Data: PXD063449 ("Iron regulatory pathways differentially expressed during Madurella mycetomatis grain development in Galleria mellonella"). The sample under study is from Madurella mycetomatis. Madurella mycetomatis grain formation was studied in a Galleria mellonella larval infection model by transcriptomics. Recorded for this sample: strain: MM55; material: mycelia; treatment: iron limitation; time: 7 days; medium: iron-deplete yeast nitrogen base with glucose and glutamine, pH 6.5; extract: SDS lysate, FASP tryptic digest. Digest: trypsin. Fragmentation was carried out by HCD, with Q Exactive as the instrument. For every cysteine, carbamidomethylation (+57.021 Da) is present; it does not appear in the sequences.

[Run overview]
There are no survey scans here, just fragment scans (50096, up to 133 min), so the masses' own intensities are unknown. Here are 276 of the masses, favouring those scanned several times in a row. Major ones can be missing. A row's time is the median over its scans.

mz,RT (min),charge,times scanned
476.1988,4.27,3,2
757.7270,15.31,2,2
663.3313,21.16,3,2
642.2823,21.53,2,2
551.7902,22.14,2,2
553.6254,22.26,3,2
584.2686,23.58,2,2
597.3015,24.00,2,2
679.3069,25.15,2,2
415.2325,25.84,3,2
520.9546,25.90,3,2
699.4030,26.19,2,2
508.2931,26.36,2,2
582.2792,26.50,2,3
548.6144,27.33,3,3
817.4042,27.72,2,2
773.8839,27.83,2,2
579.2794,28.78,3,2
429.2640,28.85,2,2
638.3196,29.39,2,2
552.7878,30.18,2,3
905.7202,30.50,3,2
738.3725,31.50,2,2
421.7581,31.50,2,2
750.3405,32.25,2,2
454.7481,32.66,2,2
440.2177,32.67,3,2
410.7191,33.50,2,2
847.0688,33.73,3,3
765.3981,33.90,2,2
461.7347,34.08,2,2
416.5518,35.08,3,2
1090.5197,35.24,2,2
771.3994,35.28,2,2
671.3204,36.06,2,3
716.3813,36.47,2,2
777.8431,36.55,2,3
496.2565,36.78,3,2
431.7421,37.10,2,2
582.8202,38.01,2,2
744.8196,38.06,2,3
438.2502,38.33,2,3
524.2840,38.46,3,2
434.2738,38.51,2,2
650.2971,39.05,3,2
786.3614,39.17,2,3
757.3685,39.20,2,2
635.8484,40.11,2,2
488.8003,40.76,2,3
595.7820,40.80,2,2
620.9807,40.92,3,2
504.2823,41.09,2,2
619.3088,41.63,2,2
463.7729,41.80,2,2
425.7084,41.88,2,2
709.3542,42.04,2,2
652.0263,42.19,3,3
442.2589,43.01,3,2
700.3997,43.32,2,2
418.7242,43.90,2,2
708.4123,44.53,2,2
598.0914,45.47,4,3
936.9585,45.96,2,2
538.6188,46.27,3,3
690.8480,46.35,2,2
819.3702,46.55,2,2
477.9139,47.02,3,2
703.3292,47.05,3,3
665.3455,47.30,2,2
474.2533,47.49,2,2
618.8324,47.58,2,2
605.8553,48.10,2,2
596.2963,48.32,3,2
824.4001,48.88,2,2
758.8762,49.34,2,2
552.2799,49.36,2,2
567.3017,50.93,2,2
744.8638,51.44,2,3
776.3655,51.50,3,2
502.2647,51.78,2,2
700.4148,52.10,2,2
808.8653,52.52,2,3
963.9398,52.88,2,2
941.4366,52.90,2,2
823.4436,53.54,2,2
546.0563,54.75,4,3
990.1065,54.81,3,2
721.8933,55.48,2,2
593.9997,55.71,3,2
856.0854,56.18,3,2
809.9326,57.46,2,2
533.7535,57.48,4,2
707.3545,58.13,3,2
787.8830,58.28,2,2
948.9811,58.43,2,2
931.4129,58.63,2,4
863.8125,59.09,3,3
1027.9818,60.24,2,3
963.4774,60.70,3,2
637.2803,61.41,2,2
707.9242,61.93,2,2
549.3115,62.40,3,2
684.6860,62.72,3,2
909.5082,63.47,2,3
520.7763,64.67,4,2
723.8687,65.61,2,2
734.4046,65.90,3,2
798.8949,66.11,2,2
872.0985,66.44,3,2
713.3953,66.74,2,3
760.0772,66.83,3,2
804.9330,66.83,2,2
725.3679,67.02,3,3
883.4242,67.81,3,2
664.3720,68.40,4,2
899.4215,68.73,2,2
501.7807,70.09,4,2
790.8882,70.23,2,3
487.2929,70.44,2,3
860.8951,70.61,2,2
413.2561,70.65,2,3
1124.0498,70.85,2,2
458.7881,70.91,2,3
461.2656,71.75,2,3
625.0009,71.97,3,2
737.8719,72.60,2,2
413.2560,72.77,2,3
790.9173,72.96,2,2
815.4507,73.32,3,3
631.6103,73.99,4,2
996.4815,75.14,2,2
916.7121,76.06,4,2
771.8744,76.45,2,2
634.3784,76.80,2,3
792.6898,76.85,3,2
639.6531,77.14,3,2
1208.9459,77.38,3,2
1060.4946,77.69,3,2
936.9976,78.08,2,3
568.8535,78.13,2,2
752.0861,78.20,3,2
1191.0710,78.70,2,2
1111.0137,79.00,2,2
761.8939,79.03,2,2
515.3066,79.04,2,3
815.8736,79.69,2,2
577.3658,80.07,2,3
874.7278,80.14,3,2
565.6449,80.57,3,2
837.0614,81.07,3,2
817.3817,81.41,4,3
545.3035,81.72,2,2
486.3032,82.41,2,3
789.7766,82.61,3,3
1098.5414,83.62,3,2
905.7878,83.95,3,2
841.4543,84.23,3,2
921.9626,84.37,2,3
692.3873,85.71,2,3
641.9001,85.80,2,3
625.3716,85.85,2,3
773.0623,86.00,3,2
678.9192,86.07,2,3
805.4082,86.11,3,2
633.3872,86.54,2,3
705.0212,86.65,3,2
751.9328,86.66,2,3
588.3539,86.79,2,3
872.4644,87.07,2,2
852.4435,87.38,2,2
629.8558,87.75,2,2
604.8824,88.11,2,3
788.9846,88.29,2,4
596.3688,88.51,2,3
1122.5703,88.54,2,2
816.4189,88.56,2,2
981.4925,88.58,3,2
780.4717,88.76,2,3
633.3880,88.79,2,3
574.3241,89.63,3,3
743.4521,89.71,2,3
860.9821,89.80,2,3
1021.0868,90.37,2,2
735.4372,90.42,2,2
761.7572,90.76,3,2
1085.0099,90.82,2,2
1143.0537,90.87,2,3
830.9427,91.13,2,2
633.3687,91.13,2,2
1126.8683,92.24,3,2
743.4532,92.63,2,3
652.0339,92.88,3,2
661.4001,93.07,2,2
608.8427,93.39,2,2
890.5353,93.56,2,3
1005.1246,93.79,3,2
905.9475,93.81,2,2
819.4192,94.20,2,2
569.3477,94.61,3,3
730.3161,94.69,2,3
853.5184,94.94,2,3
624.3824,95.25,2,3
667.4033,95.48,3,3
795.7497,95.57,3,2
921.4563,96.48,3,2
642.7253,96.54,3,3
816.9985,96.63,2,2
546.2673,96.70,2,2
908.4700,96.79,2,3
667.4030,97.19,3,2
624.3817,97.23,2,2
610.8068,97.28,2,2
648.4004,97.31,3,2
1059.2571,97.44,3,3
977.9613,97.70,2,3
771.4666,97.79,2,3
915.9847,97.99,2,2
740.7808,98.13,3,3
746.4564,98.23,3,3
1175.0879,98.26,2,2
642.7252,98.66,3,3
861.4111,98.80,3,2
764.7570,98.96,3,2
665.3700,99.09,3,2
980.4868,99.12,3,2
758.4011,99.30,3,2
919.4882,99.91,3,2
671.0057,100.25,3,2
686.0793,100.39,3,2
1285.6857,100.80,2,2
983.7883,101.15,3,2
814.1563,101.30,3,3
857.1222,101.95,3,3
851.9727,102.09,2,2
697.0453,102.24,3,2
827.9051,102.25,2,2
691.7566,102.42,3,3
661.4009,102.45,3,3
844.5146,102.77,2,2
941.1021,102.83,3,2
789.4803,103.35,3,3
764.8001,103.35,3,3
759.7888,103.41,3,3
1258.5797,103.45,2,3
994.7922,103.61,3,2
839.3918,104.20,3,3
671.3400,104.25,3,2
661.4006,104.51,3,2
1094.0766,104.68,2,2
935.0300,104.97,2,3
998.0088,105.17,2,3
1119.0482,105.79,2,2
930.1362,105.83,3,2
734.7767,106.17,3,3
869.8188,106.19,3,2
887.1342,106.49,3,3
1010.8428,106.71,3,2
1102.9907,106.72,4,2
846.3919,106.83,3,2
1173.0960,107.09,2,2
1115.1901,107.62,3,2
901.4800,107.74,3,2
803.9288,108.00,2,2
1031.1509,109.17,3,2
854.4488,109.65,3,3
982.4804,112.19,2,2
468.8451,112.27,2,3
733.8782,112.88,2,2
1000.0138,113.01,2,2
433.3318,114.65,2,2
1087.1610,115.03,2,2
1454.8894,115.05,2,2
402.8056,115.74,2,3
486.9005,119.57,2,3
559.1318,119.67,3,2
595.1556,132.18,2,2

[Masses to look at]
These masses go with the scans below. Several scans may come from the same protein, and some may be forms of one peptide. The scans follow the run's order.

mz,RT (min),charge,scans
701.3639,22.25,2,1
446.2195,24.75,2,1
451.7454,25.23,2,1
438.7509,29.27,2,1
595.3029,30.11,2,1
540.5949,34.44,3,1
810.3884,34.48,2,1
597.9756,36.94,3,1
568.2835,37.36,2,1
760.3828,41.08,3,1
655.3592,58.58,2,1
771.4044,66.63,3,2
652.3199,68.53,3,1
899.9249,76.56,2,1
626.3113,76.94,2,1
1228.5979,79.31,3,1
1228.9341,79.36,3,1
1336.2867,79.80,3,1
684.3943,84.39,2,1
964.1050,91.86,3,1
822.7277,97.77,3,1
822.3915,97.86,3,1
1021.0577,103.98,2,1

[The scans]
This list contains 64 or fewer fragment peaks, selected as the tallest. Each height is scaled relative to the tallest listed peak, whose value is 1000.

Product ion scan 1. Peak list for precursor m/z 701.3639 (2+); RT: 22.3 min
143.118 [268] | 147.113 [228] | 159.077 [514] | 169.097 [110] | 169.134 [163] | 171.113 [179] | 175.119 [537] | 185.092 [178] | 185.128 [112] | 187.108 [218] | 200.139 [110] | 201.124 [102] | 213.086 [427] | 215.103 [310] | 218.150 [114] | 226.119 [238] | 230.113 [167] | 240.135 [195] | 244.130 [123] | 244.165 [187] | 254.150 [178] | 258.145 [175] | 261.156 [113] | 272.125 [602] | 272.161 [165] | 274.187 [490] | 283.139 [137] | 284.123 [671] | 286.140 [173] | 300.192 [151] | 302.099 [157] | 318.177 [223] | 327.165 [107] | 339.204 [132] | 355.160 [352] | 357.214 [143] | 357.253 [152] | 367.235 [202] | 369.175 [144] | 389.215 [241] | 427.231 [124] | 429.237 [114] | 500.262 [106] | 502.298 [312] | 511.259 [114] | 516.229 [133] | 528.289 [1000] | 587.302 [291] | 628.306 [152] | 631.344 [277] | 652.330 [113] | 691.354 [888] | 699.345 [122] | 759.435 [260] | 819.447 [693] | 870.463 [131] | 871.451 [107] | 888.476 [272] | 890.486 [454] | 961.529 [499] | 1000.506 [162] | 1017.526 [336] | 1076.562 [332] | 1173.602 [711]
Interpretation: VDGLEEKELAGNK [firm, 99%]
Source protein: Adenylosuccinate synthetase (MMYC01_203064, A0A175W7W3)
Assigned peaks: {"147.113": "y(1)", "187.108": "a(2)", "215.103": "b(2)", "244.130": "a(3)", "261.156": "y(2)", "272.125": "b(3)", "286.140": "int(DGL)", "318.177": "y(3)", "389.215": "y(4)", "500.262": "y(9)-H2O^2+", "502.298": "y(5)", "516.229": "int(EEKE)", "628.306": "b(12)^2+", "631.344": "y(6)", "759.435": "y(7)", "870.463": "y(8)-H2O", "871.451": "y(8)-NH3", "888.476": "y(8)", "1000.506": "y(9)-NH3", "1017.526": "y(9)"}

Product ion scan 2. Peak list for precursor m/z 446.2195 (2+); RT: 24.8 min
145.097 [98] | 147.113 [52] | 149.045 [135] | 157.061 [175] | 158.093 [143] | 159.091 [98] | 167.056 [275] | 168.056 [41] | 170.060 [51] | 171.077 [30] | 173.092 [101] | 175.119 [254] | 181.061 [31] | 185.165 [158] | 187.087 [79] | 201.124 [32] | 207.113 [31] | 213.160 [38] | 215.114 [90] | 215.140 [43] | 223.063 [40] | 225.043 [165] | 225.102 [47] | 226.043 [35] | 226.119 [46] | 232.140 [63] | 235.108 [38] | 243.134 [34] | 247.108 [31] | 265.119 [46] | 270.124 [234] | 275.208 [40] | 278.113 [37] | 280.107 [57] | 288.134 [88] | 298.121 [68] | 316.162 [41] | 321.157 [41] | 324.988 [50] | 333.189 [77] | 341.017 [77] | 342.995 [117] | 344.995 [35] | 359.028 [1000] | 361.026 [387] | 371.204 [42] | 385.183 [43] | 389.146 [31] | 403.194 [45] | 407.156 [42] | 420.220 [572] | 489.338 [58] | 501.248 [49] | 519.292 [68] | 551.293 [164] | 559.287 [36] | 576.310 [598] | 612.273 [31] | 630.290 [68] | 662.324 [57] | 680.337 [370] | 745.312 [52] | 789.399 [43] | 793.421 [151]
Interpretation: EWGVSTGR [firm, 99%]
Source protein: Adenylosuccinate synthetase (MMYC01_203064, A0A175W7W3)
Assigned peaks: {"158.093": "y(1)-NH3", "159.091": "imm(W)", "175.119": "y(1)", "215.114": "y(2)-NH3", "232.140": "y(2)", "288.134": "a(2)", "298.121": "b(2)-H2O", "316.162": "y(3)-NH3", "333.189": "y(3)", "403.194": "y(4)-NH3", "420.220": "y(4)", "519.292": "y(5)", "559.287": "y(6)-NH3", "576.310": "y(6)"}

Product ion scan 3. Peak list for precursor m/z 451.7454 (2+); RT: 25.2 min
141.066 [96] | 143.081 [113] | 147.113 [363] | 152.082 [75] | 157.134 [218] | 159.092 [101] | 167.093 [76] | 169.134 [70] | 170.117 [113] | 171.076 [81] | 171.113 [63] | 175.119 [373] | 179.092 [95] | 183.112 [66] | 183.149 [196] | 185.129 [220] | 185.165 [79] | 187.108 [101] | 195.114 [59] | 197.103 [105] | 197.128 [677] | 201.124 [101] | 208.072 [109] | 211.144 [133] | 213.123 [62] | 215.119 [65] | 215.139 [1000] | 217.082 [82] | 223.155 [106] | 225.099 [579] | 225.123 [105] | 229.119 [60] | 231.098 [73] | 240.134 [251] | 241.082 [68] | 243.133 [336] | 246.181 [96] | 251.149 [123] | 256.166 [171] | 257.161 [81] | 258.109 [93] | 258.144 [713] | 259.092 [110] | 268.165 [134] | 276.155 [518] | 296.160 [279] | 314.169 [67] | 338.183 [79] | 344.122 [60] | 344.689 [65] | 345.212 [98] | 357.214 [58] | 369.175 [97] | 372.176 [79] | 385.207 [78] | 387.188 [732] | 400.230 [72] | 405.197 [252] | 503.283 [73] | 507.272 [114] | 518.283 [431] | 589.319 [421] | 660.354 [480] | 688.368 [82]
Interpretation: ELAALEEK [fair, 70%]; alternatively EIAALEEK [speculative, 30%]
Source protein: Adenylosuccinate synthetase (MMYC01_203064, A0A175W7W3)
Assigned peaks (first sequence): {"143.081": "int(AA)", "147.113": "y(1)", "157.134": "int(LA-CO)", "185.129": "int(LA)", "215.139": "a(2)", "225.123": "b(2)-H2O", "231.098": "int(EE-CO)", "241.082": "int(EE-H2O)", "243.133": "b(2)", "256.166": "int(LAA)", "258.144": "y(2)-H2O", "259.092": "int(EE)", "276.155": "y(2)", "296.160": "b(3)-H2O", "314.169": "b(3)", "357.214": "a(4)", "372.176": "int(LEE)", "385.207": "b(4)", "387.188": "y(3)-H2O", "405.197": "y(3)", "518.283": "y(4)", "589.319": "y(5)", "660.354": "y(6)"}

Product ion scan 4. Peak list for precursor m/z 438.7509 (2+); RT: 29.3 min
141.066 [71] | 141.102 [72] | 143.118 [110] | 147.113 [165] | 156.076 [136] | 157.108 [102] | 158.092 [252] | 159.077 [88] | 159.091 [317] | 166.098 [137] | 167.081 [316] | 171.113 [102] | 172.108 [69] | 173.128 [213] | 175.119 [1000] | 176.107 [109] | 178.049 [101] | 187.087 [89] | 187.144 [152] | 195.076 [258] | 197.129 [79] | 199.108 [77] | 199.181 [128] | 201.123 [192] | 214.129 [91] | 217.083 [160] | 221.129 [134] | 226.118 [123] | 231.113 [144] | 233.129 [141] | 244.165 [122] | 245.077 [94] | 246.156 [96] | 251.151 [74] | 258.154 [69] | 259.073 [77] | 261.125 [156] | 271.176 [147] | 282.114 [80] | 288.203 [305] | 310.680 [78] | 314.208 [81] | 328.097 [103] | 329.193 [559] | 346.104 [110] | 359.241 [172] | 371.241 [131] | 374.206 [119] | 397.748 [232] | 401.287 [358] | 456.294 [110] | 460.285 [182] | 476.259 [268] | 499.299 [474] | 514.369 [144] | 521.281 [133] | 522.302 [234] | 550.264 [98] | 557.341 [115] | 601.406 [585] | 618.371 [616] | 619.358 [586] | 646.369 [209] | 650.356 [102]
Interpretation: ASVPYLAR [good, 90%]; alternatively QM[+15.9949]SLLLR [speculative, 5%]
Source protein: Nitrilase (MMYC01_209707, A0A175VSE2)
Assigned peaks (first sequence): {"141.066": "b(2)-H2O", "157.108": "y(1)-H2O", "158.092": "y(1)-NH3", "159.077": "b(2)", "175.119": "y(1)", "246.156": "y(2)", "359.241": "y(3)", "374.206": "int(PYL)", "522.302": "y(4)", "619.358": "y(5)"}

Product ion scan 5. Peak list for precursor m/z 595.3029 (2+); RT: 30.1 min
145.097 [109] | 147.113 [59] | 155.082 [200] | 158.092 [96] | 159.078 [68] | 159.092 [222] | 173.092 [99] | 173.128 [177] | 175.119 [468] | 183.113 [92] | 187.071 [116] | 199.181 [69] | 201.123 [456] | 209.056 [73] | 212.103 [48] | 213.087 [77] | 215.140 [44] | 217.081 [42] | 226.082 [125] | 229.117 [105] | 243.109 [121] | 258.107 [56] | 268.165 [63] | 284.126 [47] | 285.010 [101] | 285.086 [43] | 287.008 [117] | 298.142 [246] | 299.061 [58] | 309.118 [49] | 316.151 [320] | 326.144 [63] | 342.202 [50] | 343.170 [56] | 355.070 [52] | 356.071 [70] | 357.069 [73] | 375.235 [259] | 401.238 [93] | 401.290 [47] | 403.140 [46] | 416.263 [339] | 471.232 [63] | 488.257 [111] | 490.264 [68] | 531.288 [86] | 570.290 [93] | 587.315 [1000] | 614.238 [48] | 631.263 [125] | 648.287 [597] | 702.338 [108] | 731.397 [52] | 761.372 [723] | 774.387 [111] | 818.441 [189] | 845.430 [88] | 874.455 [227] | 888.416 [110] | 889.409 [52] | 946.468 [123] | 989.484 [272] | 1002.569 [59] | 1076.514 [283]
Interpretation: LSDILCQNAR [firm, 99%]
Source protein: Adenylosuccinate synthetase (MMYC01_203064, A0A175W7W3)
Assigned peaks: {"158.092": "y(1)-NH3", "173.128": "a(2)", "175.119": "y(1)", "183.113": "b(2)-H2O", "201.123": "b(2)", "229.117": "int(DI)", "243.109": "int(QN)", "298.142": "b(3)-H2O", "316.151": "b(3)", "342.202": "int(DIL)", "343.170": "y(3)-NH3", "403.140": "int(CQN)", "471.232": "y(4)-NH3", "488.257": "y(4)", "631.263": "y(5)-NH3", "648.287": "y(5)", "761.372": "y(6)", "874.455": "y(7)", "989.484": "y(8)", "1076.514": "y(9)"}

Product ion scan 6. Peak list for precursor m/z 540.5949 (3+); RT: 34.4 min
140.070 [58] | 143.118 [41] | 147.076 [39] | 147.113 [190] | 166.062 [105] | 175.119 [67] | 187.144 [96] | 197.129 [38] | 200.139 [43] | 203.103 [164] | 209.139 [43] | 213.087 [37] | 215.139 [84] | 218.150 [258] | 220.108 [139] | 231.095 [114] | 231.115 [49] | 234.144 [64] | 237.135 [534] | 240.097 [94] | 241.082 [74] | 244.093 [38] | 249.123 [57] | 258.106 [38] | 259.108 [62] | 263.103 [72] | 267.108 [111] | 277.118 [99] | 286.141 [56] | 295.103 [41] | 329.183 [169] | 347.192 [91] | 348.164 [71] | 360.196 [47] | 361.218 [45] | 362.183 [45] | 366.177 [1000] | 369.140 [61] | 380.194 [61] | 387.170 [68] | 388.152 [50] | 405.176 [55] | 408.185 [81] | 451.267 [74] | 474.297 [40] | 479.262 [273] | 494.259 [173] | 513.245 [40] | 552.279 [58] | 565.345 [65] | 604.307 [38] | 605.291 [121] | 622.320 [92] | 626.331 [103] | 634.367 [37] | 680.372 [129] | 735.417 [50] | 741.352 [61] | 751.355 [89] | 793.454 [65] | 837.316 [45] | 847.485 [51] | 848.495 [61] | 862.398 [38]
Interpretation: VHEIFDQEQFEAK [firm, 99%]
Source protein: Adenylosuccinate synthetase (MMYC01_203064, A0A175W7W3)
Assigned peaks: {"147.113": "y(1)", "200.139": "y(2)-H2O", "209.139": "a(2)", "218.150": "y(2)", "237.135": "b(2)", "240.097": "int(QE-H2O)", "244.093": "int(DQ)", "249.123": "int(FE-CO)", "258.106": "int(QE)", "259.108": "int(FE-H2O)", "263.103": "int(FD)", "267.108": "int(HE)", "277.118": "int(FE)", "329.183": "y(3)-H2O", "347.192": "y(3)", "348.164": "b(3)-H2O", "362.183": "int(HEI-H2O)", "366.177": "b(3)", "380.194": "int(HEI)", "405.176": "int(EQF)", "451.267": "a(4)", "479.262": "b(4)", "494.259": "y(4)", "604.307": "y(5)-H2O", "605.291": "y(5)-NH3", "622.320": "y(5)", "626.331": "b(5)", "741.352": "b(6)", "751.355": "y(6)", "862.398": "y(7)-NH3"}

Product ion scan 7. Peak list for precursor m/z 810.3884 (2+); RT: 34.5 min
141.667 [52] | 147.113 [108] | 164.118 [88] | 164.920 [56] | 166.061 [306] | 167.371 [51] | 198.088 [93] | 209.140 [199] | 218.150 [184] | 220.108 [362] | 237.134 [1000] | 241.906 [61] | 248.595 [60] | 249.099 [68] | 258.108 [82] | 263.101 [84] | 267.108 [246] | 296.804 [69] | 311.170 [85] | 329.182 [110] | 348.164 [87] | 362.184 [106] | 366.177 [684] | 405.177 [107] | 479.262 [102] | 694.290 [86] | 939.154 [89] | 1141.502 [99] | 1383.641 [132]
Same neutral mass as scan 6, in a different charge state and at about the same time. The peaks in common include scan 6's b(2), b(3), b(4), y(1) and y(2).
Interpretation: VHEIFDQEQFEAK [good, 90%]
Source protein: Adenylosuccinate synthetase (MMYC01_203064, A0A175W7W3)
Assigned peaks: {"147.113": "y(1)", "209.140": "a(2)", "218.150": "y(2)", "237.134": "b(2)", "249.099": "int(HE-H2O)", "258.108": "int(QE)", "263.101": "int(FD)", "267.108": "int(HE)", "329.182": "y(3)-H2O", "348.164": "b(3)-H2O", "366.177": "b(3)", "405.177": "int(EQF)", "479.262": "b(4)", "1383.641": "y(11)"}

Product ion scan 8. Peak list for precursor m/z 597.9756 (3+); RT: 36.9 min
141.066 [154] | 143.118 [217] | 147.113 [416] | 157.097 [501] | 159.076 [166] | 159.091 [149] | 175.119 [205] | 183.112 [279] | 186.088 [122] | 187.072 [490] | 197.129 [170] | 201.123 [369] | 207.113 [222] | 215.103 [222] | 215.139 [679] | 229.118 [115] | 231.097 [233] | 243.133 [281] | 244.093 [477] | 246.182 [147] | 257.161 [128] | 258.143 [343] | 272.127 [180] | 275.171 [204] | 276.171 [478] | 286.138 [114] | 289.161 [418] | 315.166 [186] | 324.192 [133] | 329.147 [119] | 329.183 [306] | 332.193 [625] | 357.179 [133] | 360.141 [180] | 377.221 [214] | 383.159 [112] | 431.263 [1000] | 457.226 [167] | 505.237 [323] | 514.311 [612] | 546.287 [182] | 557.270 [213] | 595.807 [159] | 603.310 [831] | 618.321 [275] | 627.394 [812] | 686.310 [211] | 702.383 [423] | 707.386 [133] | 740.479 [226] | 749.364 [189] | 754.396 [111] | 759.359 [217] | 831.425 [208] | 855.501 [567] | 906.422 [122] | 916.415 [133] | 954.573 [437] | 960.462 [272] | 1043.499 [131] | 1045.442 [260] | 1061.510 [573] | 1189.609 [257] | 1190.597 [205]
Interpretation: VGEGIFKTEEVGDVGQK [firm, 99%]
Source protein: Adenylosuccinate synthetase (MMYC01_203064, A0A175W7W3)
Assigned peaks: {"147.113": "y(1)", "157.097": "b(2)", "244.093": "int(GEG)", "257.161": "y(2)-H2O", "258.143": "a(3)", "275.171": "y(2)", "286.138": "b(3)", "315.166": "y(3)-NH3", "329.147": "int(GDVG)", "332.193": "y(3)", "357.179": "int(GEGI)", "360.141": "int(TEE)", "377.221": "int(FKT)", "431.263": "y(4)", "546.287": "y(5)", "603.310": "b(6)", "702.383": "y(7)", "831.425": "y(8)", "960.462": "y(9)", "1043.499": "y(10)-H2O", "1061.510": "y(10)", "1189.609": "b(11)"}
Apparently also in the isolation window: EIVDILGGRPK (2+), giving b(2) 243.133, b(4) 457.226, y(5) 514.311, y(6) 627.394, y(7) 740.479, y(8) 855.501, y(9) 954.573

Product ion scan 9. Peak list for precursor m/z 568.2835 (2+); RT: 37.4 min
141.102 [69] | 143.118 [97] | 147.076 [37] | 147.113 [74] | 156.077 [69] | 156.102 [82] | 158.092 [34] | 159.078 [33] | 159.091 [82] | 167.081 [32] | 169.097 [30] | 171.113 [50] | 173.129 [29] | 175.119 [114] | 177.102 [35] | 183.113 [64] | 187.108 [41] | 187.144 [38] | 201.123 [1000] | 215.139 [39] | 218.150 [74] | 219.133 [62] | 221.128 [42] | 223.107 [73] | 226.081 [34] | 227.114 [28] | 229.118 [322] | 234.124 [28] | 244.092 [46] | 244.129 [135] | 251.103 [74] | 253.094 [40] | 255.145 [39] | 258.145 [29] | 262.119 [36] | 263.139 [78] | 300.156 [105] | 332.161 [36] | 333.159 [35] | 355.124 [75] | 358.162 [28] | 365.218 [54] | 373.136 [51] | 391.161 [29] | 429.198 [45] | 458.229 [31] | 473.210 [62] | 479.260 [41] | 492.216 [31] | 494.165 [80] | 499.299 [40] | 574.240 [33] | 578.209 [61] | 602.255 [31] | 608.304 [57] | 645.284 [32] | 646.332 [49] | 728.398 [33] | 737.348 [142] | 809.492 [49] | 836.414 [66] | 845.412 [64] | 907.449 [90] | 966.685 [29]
Interpretation: DIAVEENFAK [firm, 99%]
Source protein: Nitrilase (MMYC01_209707, A0A175VSE2)
Assigned peaks: {"143.118": "int(AV-CO)", "147.113": "y(1)", "171.113": "int(AV)", "201.123": "a(2)", "218.150": "y(2)", "226.081": "int(EN-H2O)", "229.118": "b(2)", "234.124": "int(NF-CO)", "244.092": "int(EN)", "262.119": "int(NF)", "300.156": "b(3)", "355.124": "int(EEN-H2O)", "358.162": "int(VEE)", "365.218": "y(3)", "373.136": "int(EEN)", "391.161": "int(ENF)", "429.198": "int(AVEE)", "479.260": "y(4)", "608.304": "y(5)", "737.348": "y(6)", "836.414": "y(7)", "907.449": "y(8)"}

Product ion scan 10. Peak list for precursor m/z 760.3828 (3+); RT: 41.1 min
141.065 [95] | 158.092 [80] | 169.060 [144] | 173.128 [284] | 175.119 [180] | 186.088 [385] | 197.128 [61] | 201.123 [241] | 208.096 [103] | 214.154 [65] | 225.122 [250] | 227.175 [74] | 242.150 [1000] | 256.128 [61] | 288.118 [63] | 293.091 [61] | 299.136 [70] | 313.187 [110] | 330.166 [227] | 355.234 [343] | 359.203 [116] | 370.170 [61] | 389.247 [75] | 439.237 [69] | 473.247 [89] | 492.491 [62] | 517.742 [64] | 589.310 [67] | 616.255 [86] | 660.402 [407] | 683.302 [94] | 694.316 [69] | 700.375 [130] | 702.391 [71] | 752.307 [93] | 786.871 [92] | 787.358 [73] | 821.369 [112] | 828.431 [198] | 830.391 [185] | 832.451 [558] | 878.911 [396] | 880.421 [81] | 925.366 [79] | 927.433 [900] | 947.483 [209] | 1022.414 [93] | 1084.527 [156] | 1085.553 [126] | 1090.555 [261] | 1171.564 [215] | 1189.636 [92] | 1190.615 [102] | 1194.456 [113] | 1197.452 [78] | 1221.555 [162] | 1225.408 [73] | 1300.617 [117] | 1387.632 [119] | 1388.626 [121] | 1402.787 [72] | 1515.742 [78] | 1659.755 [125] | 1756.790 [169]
Interpretation: LQLAPPSGGASESHDGDSALTIR [firm, 99%]
Source protein: GPI transamidase component PIG-S (MMYC01_202538, A0A175W7C0)
Assigned peaks: {"158.092": "y(1)-NH3", "175.119": "y(1)", "186.088": "int(GGA)", "214.154": "a(2)", "225.122": "b(2)-NH3", "242.150": "b(2)", "288.118": "int(ASE)", "299.136": "int(PSGG)", "313.187": "int(QLA)", "355.234": "b(3)", "370.170": "int(PSGGA)", "389.247": "y(3)", "660.402": "y(6)", "694.316": "y(13)^2+", "786.871": "y(16)^2+", "821.369": "y(17)-H2O^2+", "830.391": "y(17)^2+", "832.451": "y(8)", "878.911": "y(18)^2+", "927.433": "y(19)^2+", "947.483": "y(9)", "1084.527": "y(10)", "1090.555": "b(12)-H2O", "1171.564": "y(11)", "1300.617": "y(12)", "1387.632": "y(13)", "1388.626": "y(13) isotope", "1659.755": "y(17)", "1756.790": "y(18)"}
Apparently also in the isolation window: SIEVYVQQVNPSR (2+), giving b(2) 201.123, b(3) 330.166, y(3) 359.203, y(4) 473.247, y(6) 700.375, y(7) 828.431, y(10) 1189.636

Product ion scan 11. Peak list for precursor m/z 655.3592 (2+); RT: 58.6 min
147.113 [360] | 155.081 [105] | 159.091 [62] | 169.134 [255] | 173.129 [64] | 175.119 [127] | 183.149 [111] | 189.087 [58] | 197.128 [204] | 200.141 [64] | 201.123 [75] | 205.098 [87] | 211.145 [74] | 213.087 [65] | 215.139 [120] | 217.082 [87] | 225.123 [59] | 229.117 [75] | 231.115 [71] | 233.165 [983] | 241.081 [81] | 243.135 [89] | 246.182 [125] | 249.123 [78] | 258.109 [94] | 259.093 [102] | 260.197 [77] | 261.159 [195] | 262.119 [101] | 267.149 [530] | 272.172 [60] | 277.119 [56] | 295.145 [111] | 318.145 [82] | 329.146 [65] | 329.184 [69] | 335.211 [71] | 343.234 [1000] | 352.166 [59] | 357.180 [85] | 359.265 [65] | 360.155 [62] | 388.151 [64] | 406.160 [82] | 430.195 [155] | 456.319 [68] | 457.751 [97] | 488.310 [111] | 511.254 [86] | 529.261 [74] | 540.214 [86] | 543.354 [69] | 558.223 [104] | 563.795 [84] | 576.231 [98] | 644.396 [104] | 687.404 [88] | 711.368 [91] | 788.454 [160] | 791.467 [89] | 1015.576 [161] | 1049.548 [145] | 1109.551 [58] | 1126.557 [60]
Interpretation: FIEEFTSIPVK [good, 90%]
Source protein: Adenylosuccinate synthetase (MMYC01_203064, A0A175W7W3)
Assigned peaks: {"147.113": "y(1)", "233.165": "a(2)", "246.182": "y(2)", "261.159": "b(2)", "343.234": "y(3)", "388.151": "int(EEF-H2O)", "406.160": "int(EEF)", "456.319": "y(4)", "543.354": "y(5)", "644.396": "y(6)", "791.467": "y(7)", "1049.548": "y(9)"}

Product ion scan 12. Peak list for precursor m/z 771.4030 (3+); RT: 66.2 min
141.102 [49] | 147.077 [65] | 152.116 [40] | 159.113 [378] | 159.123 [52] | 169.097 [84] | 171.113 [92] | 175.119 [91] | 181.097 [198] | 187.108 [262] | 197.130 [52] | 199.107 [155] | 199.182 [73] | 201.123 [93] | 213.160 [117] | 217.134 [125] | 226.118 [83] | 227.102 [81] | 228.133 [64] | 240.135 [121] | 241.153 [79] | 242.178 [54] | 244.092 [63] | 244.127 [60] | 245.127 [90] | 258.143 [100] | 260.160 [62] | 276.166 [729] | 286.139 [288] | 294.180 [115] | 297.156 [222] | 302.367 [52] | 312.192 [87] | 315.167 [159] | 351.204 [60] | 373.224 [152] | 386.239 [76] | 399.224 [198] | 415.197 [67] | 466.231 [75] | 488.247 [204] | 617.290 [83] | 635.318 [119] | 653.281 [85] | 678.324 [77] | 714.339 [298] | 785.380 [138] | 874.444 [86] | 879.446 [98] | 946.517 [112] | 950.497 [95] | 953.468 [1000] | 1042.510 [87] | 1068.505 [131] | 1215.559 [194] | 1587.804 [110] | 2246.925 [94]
Interpretation: SVAGVPTLPFKFDPAAPEPDTR [firm, 99%]
Source protein: Uncharacterized protein (MMYC01_208396, A0A175VWD0)
Assigned peaks: {"159.113": "a(2)", "169.097": "b(2)-H2O", "171.113": "int(VA)", "175.119": "y(1)", "181.097": "int(PT-H2O)", "187.108": "b(2)", "197.130": "int(VP)", "199.107": "int(PT)", "217.134": "int(PF-CO)", "227.102": "int(PE)", "228.133": "int(VAG)", "240.135": "b(3)-H2O", "245.127": "int(PF)", "258.143": "b(3)", "276.166": "y(2)", "294.180": "int(PTL-H2O)", "297.156": "b(4)-H2O", "312.192": "int(PTL)", "315.167": "b(4)", "373.224": "int(PFK)", "466.231": "int(PAAPE)", "488.247": "y(4)", "617.290": "y(5)", "635.318": "int(PFKFD)", "714.339": "y(6)", "785.380": "y(7)", "953.468": "y(9)", "1068.505": "y(10)", "1215.559": "y(11)"}

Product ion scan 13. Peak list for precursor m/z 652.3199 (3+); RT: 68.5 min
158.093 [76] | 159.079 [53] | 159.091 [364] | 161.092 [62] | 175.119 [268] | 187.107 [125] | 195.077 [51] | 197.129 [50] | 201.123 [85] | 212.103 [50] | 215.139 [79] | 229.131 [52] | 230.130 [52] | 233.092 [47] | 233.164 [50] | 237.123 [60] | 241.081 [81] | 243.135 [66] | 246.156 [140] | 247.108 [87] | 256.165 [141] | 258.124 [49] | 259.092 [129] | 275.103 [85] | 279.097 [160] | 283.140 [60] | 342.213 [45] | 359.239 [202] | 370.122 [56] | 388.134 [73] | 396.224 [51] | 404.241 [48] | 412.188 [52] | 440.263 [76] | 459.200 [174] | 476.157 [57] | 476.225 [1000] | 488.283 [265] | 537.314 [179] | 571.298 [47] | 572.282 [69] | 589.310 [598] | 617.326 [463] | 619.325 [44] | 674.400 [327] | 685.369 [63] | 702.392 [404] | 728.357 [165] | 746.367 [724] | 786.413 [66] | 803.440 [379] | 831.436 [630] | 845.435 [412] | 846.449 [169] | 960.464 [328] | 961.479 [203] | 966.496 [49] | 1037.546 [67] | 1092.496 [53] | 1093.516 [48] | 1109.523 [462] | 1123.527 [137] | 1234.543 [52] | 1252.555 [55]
Interpretation: RFGDLLEYDVEEEIAR at M+1 [good, 90%]
Source protein: Adenylosuccinate synthetase (MMYC01_203064, A0A175W7W3)
Assigned peaks: {"158.093": "y(1)-NH3", "175.119": "y(1)", "215.139": "int(LE-CO)", "229.131": "y(2)-NH3", "241.081": "int(EE-H2O)", "243.135": "int(LE)", "246.156": "y(2)", "259.092": "int(EE)", "279.097": "int(YD)", "342.213": "y(3)-NH3", "359.239": "y(3)", "370.122": "int(EEE-H2O)", "388.134": "int(EEE)", "459.200": "b(4)-NH3", "476.225": "b(4)", "488.283": "y(4)", "571.298": "b(5)-H2O", "572.282": "b(5)-NH3", "589.310": "b(5)", "617.326": "y(5)", "674.400": "a(6)", "685.369": "b(6)-NH3", "702.392": "b(6)", "728.357": "y(6)-H2O", "746.367": "y(6)", "803.440": "a(7)", "831.436": "b(7)", "845.435": "y(7)", "960.464": "y(8)", "1092.496": "b(9)-NH3", "1109.523": "b(9)", "1123.527": "y(9)"}

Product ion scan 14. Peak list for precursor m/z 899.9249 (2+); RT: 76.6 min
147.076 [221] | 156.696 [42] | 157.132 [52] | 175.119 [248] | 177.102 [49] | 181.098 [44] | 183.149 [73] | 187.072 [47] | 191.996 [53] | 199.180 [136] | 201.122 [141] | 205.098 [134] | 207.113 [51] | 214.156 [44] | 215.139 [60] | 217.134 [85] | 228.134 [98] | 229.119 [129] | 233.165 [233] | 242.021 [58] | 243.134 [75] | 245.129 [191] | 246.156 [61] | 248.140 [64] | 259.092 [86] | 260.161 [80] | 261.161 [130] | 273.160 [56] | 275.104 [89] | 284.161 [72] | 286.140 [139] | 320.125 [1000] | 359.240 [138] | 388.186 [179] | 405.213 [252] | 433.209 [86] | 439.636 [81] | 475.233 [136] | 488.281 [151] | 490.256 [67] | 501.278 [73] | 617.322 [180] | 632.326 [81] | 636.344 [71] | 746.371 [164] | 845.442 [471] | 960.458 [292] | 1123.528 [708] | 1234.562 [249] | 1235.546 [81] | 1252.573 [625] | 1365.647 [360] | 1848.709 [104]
Interpretation: FGDLLEYDVEEEIAR at M+1 [good, 90%]
Source protein: Adenylosuccinate synthetase (MMYC01_203064, A0A175W7W3)
Assigned peaks: {"175.119": "y(1)", "177.102": "a(2)", "201.122": "int(DL-CO)", "205.098": "b(2)", "215.139": "int(LE-CO)", "229.119": "int(DL)", "243.134": "int(LE)", "246.156": "y(2)", "259.092": "int(EE)", "286.140": "int(GDL)", "320.125": "b(3)", "359.240": "y(3)", "405.213": "a(4)", "433.209": "b(4)", "488.281": "y(4)", "617.322": "y(5)", "746.371": "y(6)", "845.442": "y(7)", "960.458": "y(8)", "1123.528": "y(9)", "1234.562": "y(10)-H2O", "1235.546": "y(10)-NH3", "1252.573": "y(10)", "1365.647": "y(11)"}

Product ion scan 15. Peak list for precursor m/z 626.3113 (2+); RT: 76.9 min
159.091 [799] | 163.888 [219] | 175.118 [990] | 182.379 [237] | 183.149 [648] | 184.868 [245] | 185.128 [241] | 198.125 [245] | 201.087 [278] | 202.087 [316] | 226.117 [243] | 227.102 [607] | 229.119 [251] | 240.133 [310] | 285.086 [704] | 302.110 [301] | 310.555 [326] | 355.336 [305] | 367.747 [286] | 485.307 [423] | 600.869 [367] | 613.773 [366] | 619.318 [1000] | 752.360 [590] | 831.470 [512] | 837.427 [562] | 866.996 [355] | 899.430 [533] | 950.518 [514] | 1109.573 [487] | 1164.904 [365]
Interpretation: WDLAFPEAFR [good, 85%]
Source protein: Nitrilase (MMYC01_209707, A0A175VSE2)
Assigned peaks: {"159.091": "imm(W)", "175.118": "y(1)", "302.110": "b(2)", "619.318": "y(5)", "837.427": "y(7)", "950.518": "y(8)"}

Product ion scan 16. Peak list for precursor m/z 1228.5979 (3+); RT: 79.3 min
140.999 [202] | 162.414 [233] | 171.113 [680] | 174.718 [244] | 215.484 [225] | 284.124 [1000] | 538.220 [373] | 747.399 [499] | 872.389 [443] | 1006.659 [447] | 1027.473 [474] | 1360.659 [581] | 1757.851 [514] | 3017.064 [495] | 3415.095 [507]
Interpretation: VAVAYKDPQTGQELDYFPADLGYLETCEVVYK at M+2 [tentative, 60%]
Source protein: Adenylosuccinate synthetase (MMYC01_203064, A0A175W7W3), if the peptide is right
Assigned peaks: {"171.113": "b(2)", "284.124": "int(PAD)", "747.399": "b(7)", "1027.473": "y(8)", "1360.659": "y(11)"}

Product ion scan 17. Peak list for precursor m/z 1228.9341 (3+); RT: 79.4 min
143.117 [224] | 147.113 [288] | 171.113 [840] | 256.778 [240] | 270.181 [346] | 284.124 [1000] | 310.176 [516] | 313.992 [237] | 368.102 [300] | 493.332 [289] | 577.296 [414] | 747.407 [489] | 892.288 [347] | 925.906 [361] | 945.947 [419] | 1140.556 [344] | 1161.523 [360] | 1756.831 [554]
Interpretation: VAVAYKDPQTGQELDYFPADLGYLETCEVVYK at M+3 [tentative, 60%]
Source protein: Adenylosuccinate synthetase (MMYC01_203064, A0A175W7W3), if the peptide is right
Assigned peaks: {"143.117": "a(2)", "147.113": "y(1)", "171.113": "b(2)", "270.181": "b(3)", "284.124": "int(PAD)", "310.176": "y(2)", "747.407": "b(7)", "1140.556": "y(9)", "1756.831": "y(15)"}

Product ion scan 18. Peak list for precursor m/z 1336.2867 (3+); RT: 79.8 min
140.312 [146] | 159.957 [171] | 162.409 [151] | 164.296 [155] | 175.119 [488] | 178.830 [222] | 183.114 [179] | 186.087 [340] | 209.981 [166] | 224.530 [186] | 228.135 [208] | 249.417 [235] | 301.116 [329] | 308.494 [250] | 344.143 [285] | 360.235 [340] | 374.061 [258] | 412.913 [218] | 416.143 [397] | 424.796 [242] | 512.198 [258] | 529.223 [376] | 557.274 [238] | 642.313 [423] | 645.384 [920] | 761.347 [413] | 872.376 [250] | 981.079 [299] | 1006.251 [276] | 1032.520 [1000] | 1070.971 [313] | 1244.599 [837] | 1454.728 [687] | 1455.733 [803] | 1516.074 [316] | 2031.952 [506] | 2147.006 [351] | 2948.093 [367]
Interpretation: no peptide assigned

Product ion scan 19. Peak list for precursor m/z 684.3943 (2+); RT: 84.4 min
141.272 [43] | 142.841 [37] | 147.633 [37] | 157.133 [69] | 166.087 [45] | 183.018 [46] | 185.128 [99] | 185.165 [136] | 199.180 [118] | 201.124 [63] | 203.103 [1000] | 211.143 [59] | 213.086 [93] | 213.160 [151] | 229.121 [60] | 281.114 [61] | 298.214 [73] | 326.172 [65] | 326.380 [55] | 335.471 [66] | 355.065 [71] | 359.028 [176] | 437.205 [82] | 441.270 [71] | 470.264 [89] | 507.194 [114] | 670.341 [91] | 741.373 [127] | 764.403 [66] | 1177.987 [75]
Interpretation: ALIADGAELVVIPS [fair, 65%]
Source protein: Nitrilase (MMYC01_209707, A0A175VSE2), if the peptide is right
Assigned peaks: {"157.133": "a(2)", "185.128": "b(2)", "185.165": "int(LV-CO)", "203.103": "y(2)", "211.143": "int(IP)", "213.160": "int(LV)", "298.214": "b(3)", "441.270": "int(ELVV)", "741.373": "b(8)"}

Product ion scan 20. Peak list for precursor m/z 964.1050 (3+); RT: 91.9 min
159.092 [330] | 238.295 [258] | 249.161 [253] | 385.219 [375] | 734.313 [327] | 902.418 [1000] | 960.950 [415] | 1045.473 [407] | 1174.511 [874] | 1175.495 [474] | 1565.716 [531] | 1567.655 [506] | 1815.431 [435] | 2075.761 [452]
Interpretation: RLDEDTWEEYIDYIFPADDQQTK [tentative, 60%]
Source protein: Pre-mRNA-splicing factor clf-1 (MMYC01_208724, A0A175VRK6), if the peptide is right
Assigned peaks: {"159.092": "imm(W)", "385.219": "b(3)", "902.418": "y(8)", "1045.473": "b(8)", "1174.511": "b(9)"}

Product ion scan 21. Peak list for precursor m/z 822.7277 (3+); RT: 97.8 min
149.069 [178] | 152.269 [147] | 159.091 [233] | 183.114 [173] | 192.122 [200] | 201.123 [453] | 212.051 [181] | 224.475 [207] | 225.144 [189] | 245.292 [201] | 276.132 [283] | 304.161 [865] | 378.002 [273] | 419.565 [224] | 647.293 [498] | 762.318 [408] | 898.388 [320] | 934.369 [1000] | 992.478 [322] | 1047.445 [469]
Interpretation: EVFQSAIQTIAETLGDDEVDER at M+1 [tentative, 60%]
Source protein: Pre-mRNA-splicing factor clf-1 (MMYC01_208724, A0A175VRK6), if the peptide is right
Assigned peaks: {"201.123": "a(2)", "276.132": "int(FQ)", "304.161": "y(2)", "647.293": "y(5)", "762.318": "y(6)", "934.369": "y(8)", "1047.445": "y(9)"}

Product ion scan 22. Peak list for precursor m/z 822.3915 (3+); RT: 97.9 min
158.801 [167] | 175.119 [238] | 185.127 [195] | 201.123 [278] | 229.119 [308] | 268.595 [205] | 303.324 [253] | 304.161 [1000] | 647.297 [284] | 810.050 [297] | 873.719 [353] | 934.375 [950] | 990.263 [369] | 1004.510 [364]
Interpretation: EVFQSAIQTIAETLGDDEVDER [good, 90%]
Source protein: Pre-mRNA-splicing factor clf-1 (MMYC01_208724, A0A175VRK6)
Assigned peaks: {"175.119": "y(1)", "185.127": "int(AI)", "201.123": "a(2)", "229.119": "b(2)", "304.161": "y(2)", "647.297": "y(5)", "934.375": "y(8)", "1004.510": "b(9)"}

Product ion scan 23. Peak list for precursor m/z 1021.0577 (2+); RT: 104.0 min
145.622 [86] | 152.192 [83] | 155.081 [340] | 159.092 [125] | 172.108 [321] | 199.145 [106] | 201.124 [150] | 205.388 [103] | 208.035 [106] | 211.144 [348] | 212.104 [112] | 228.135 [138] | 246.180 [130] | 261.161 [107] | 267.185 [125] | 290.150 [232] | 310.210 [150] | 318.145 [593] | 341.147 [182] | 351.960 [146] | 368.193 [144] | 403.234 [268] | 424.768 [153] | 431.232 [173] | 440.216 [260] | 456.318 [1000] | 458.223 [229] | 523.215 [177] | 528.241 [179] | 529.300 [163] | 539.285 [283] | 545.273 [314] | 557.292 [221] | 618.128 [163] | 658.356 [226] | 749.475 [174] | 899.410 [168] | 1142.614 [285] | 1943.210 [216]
Interpretation: unknown

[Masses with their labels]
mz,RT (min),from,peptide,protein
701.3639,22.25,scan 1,VDGLEEKELAGNK,Adenylosuccinate synthetase (A0A175W7W3)
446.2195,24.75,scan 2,EWGVSTGR,Adenylosuccinate synthetase (A0A175W7W3)
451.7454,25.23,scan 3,ELAALEEK (I or L uncertain),Adenylosuccinate synthetase (A0A175W7W3)
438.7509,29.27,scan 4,ASVPYLAR,Nitrilase (A0A175VSE2)
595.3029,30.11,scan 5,LSDILCQNAR,Adenylosuccinate synthetase (A0A175W7W3)
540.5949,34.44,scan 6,VHEIFDQEQFEAK,Adenylosuccinate synthetase (A0A175W7W3)
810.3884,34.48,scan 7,VHEIFDQEQFEAK,Adenylosuccinate synthetase (A0A175W7W3)
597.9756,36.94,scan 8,VGEGIFKTEEVGDVGQK,Adenylosuccinate synthetase (A0A175W7W3)
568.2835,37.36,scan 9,DIAVEENFAK,Nitrilase (A0A175VSE2)
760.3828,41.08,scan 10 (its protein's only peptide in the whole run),LQLAPPSGGASESHDGDSALTIR,GPI transamidase component PIG-S (A0A175W7C0) (rests on one peptide)
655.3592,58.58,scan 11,FIEEFTSIPVK,Adenylosuccinate synthetase (A0A175W7W3)
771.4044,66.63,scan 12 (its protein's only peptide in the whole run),SVAGVPTLPFKFDPAAPEPDTR,Uncharacterized protein (A0A175VWD0) (rests on one peptide)
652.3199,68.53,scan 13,RFGDLLEYDVEEEIAR at M+1,Adenylosuccinate synthetase (A0A175W7W3)
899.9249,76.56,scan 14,FGDLLEYDVEEEIAR at M+1,Adenylosuccinate synthetase (A0A175W7W3)
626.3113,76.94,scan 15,WDLAFPEAFR,Nitrilase (A0A175VSE2)
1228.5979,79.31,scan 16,VAVAYKDPQTGQELDYFPADLGYLETCEVVYK at M+2 (uncertain),"Adenylosuccinate synthetase (A0A175W7W3), if the peptide is right"
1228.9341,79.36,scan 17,VAVAYKDPQTGQELDYFPADLGYLETCEVVYK at M+3 (uncertain),"Adenylosuccinate synthetase (A0A175W7W3), if the peptide is right"
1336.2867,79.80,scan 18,no label,-
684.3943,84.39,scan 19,ALIADGAELVVIPS (uncertain),"Nitrilase (A0A175VSE2), if the peptide is right"
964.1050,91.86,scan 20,RLDEDTWEEYIDYIFPADDQQTK (uncertain),"Pre-mRNA-splicing factor clf-1 (A0A175VRK6), if the peptide is right"
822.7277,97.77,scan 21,EVFQSAIQTIAETLGDDEVDER at M+1 (uncertain),"Pre-mRNA-splicing factor clf-1 (A0A175VRK6), if the peptide is right"
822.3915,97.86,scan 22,EVFQSAIQTIAETLGDDEVDER,Pre-mRNA-splicing factor clf-1 (A0A175VRK6)
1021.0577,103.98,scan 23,no label,-

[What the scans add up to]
- Scans 1, 2, 3, 5, 6, 7, 8, 11, 13 and 14: 9 peptides of Adenylosuccinate synthetase (MMYC01_203064, A0A175W7W3). These scans cover residues 18-27, 81-88, 113-125, 148-160, 171-186, 266-282, 289-296 and 395-405 of its 419 residues. Scans 16 and 17 may belong here too.
- Scans 4, 9 and 15: 3 peptides of Nitrilase (MMYC01_209707, A0A175VSE2). These scans cover residues 16-25, 64-71 and 194-203 of its 287 residues. Scan 19 may belong here too.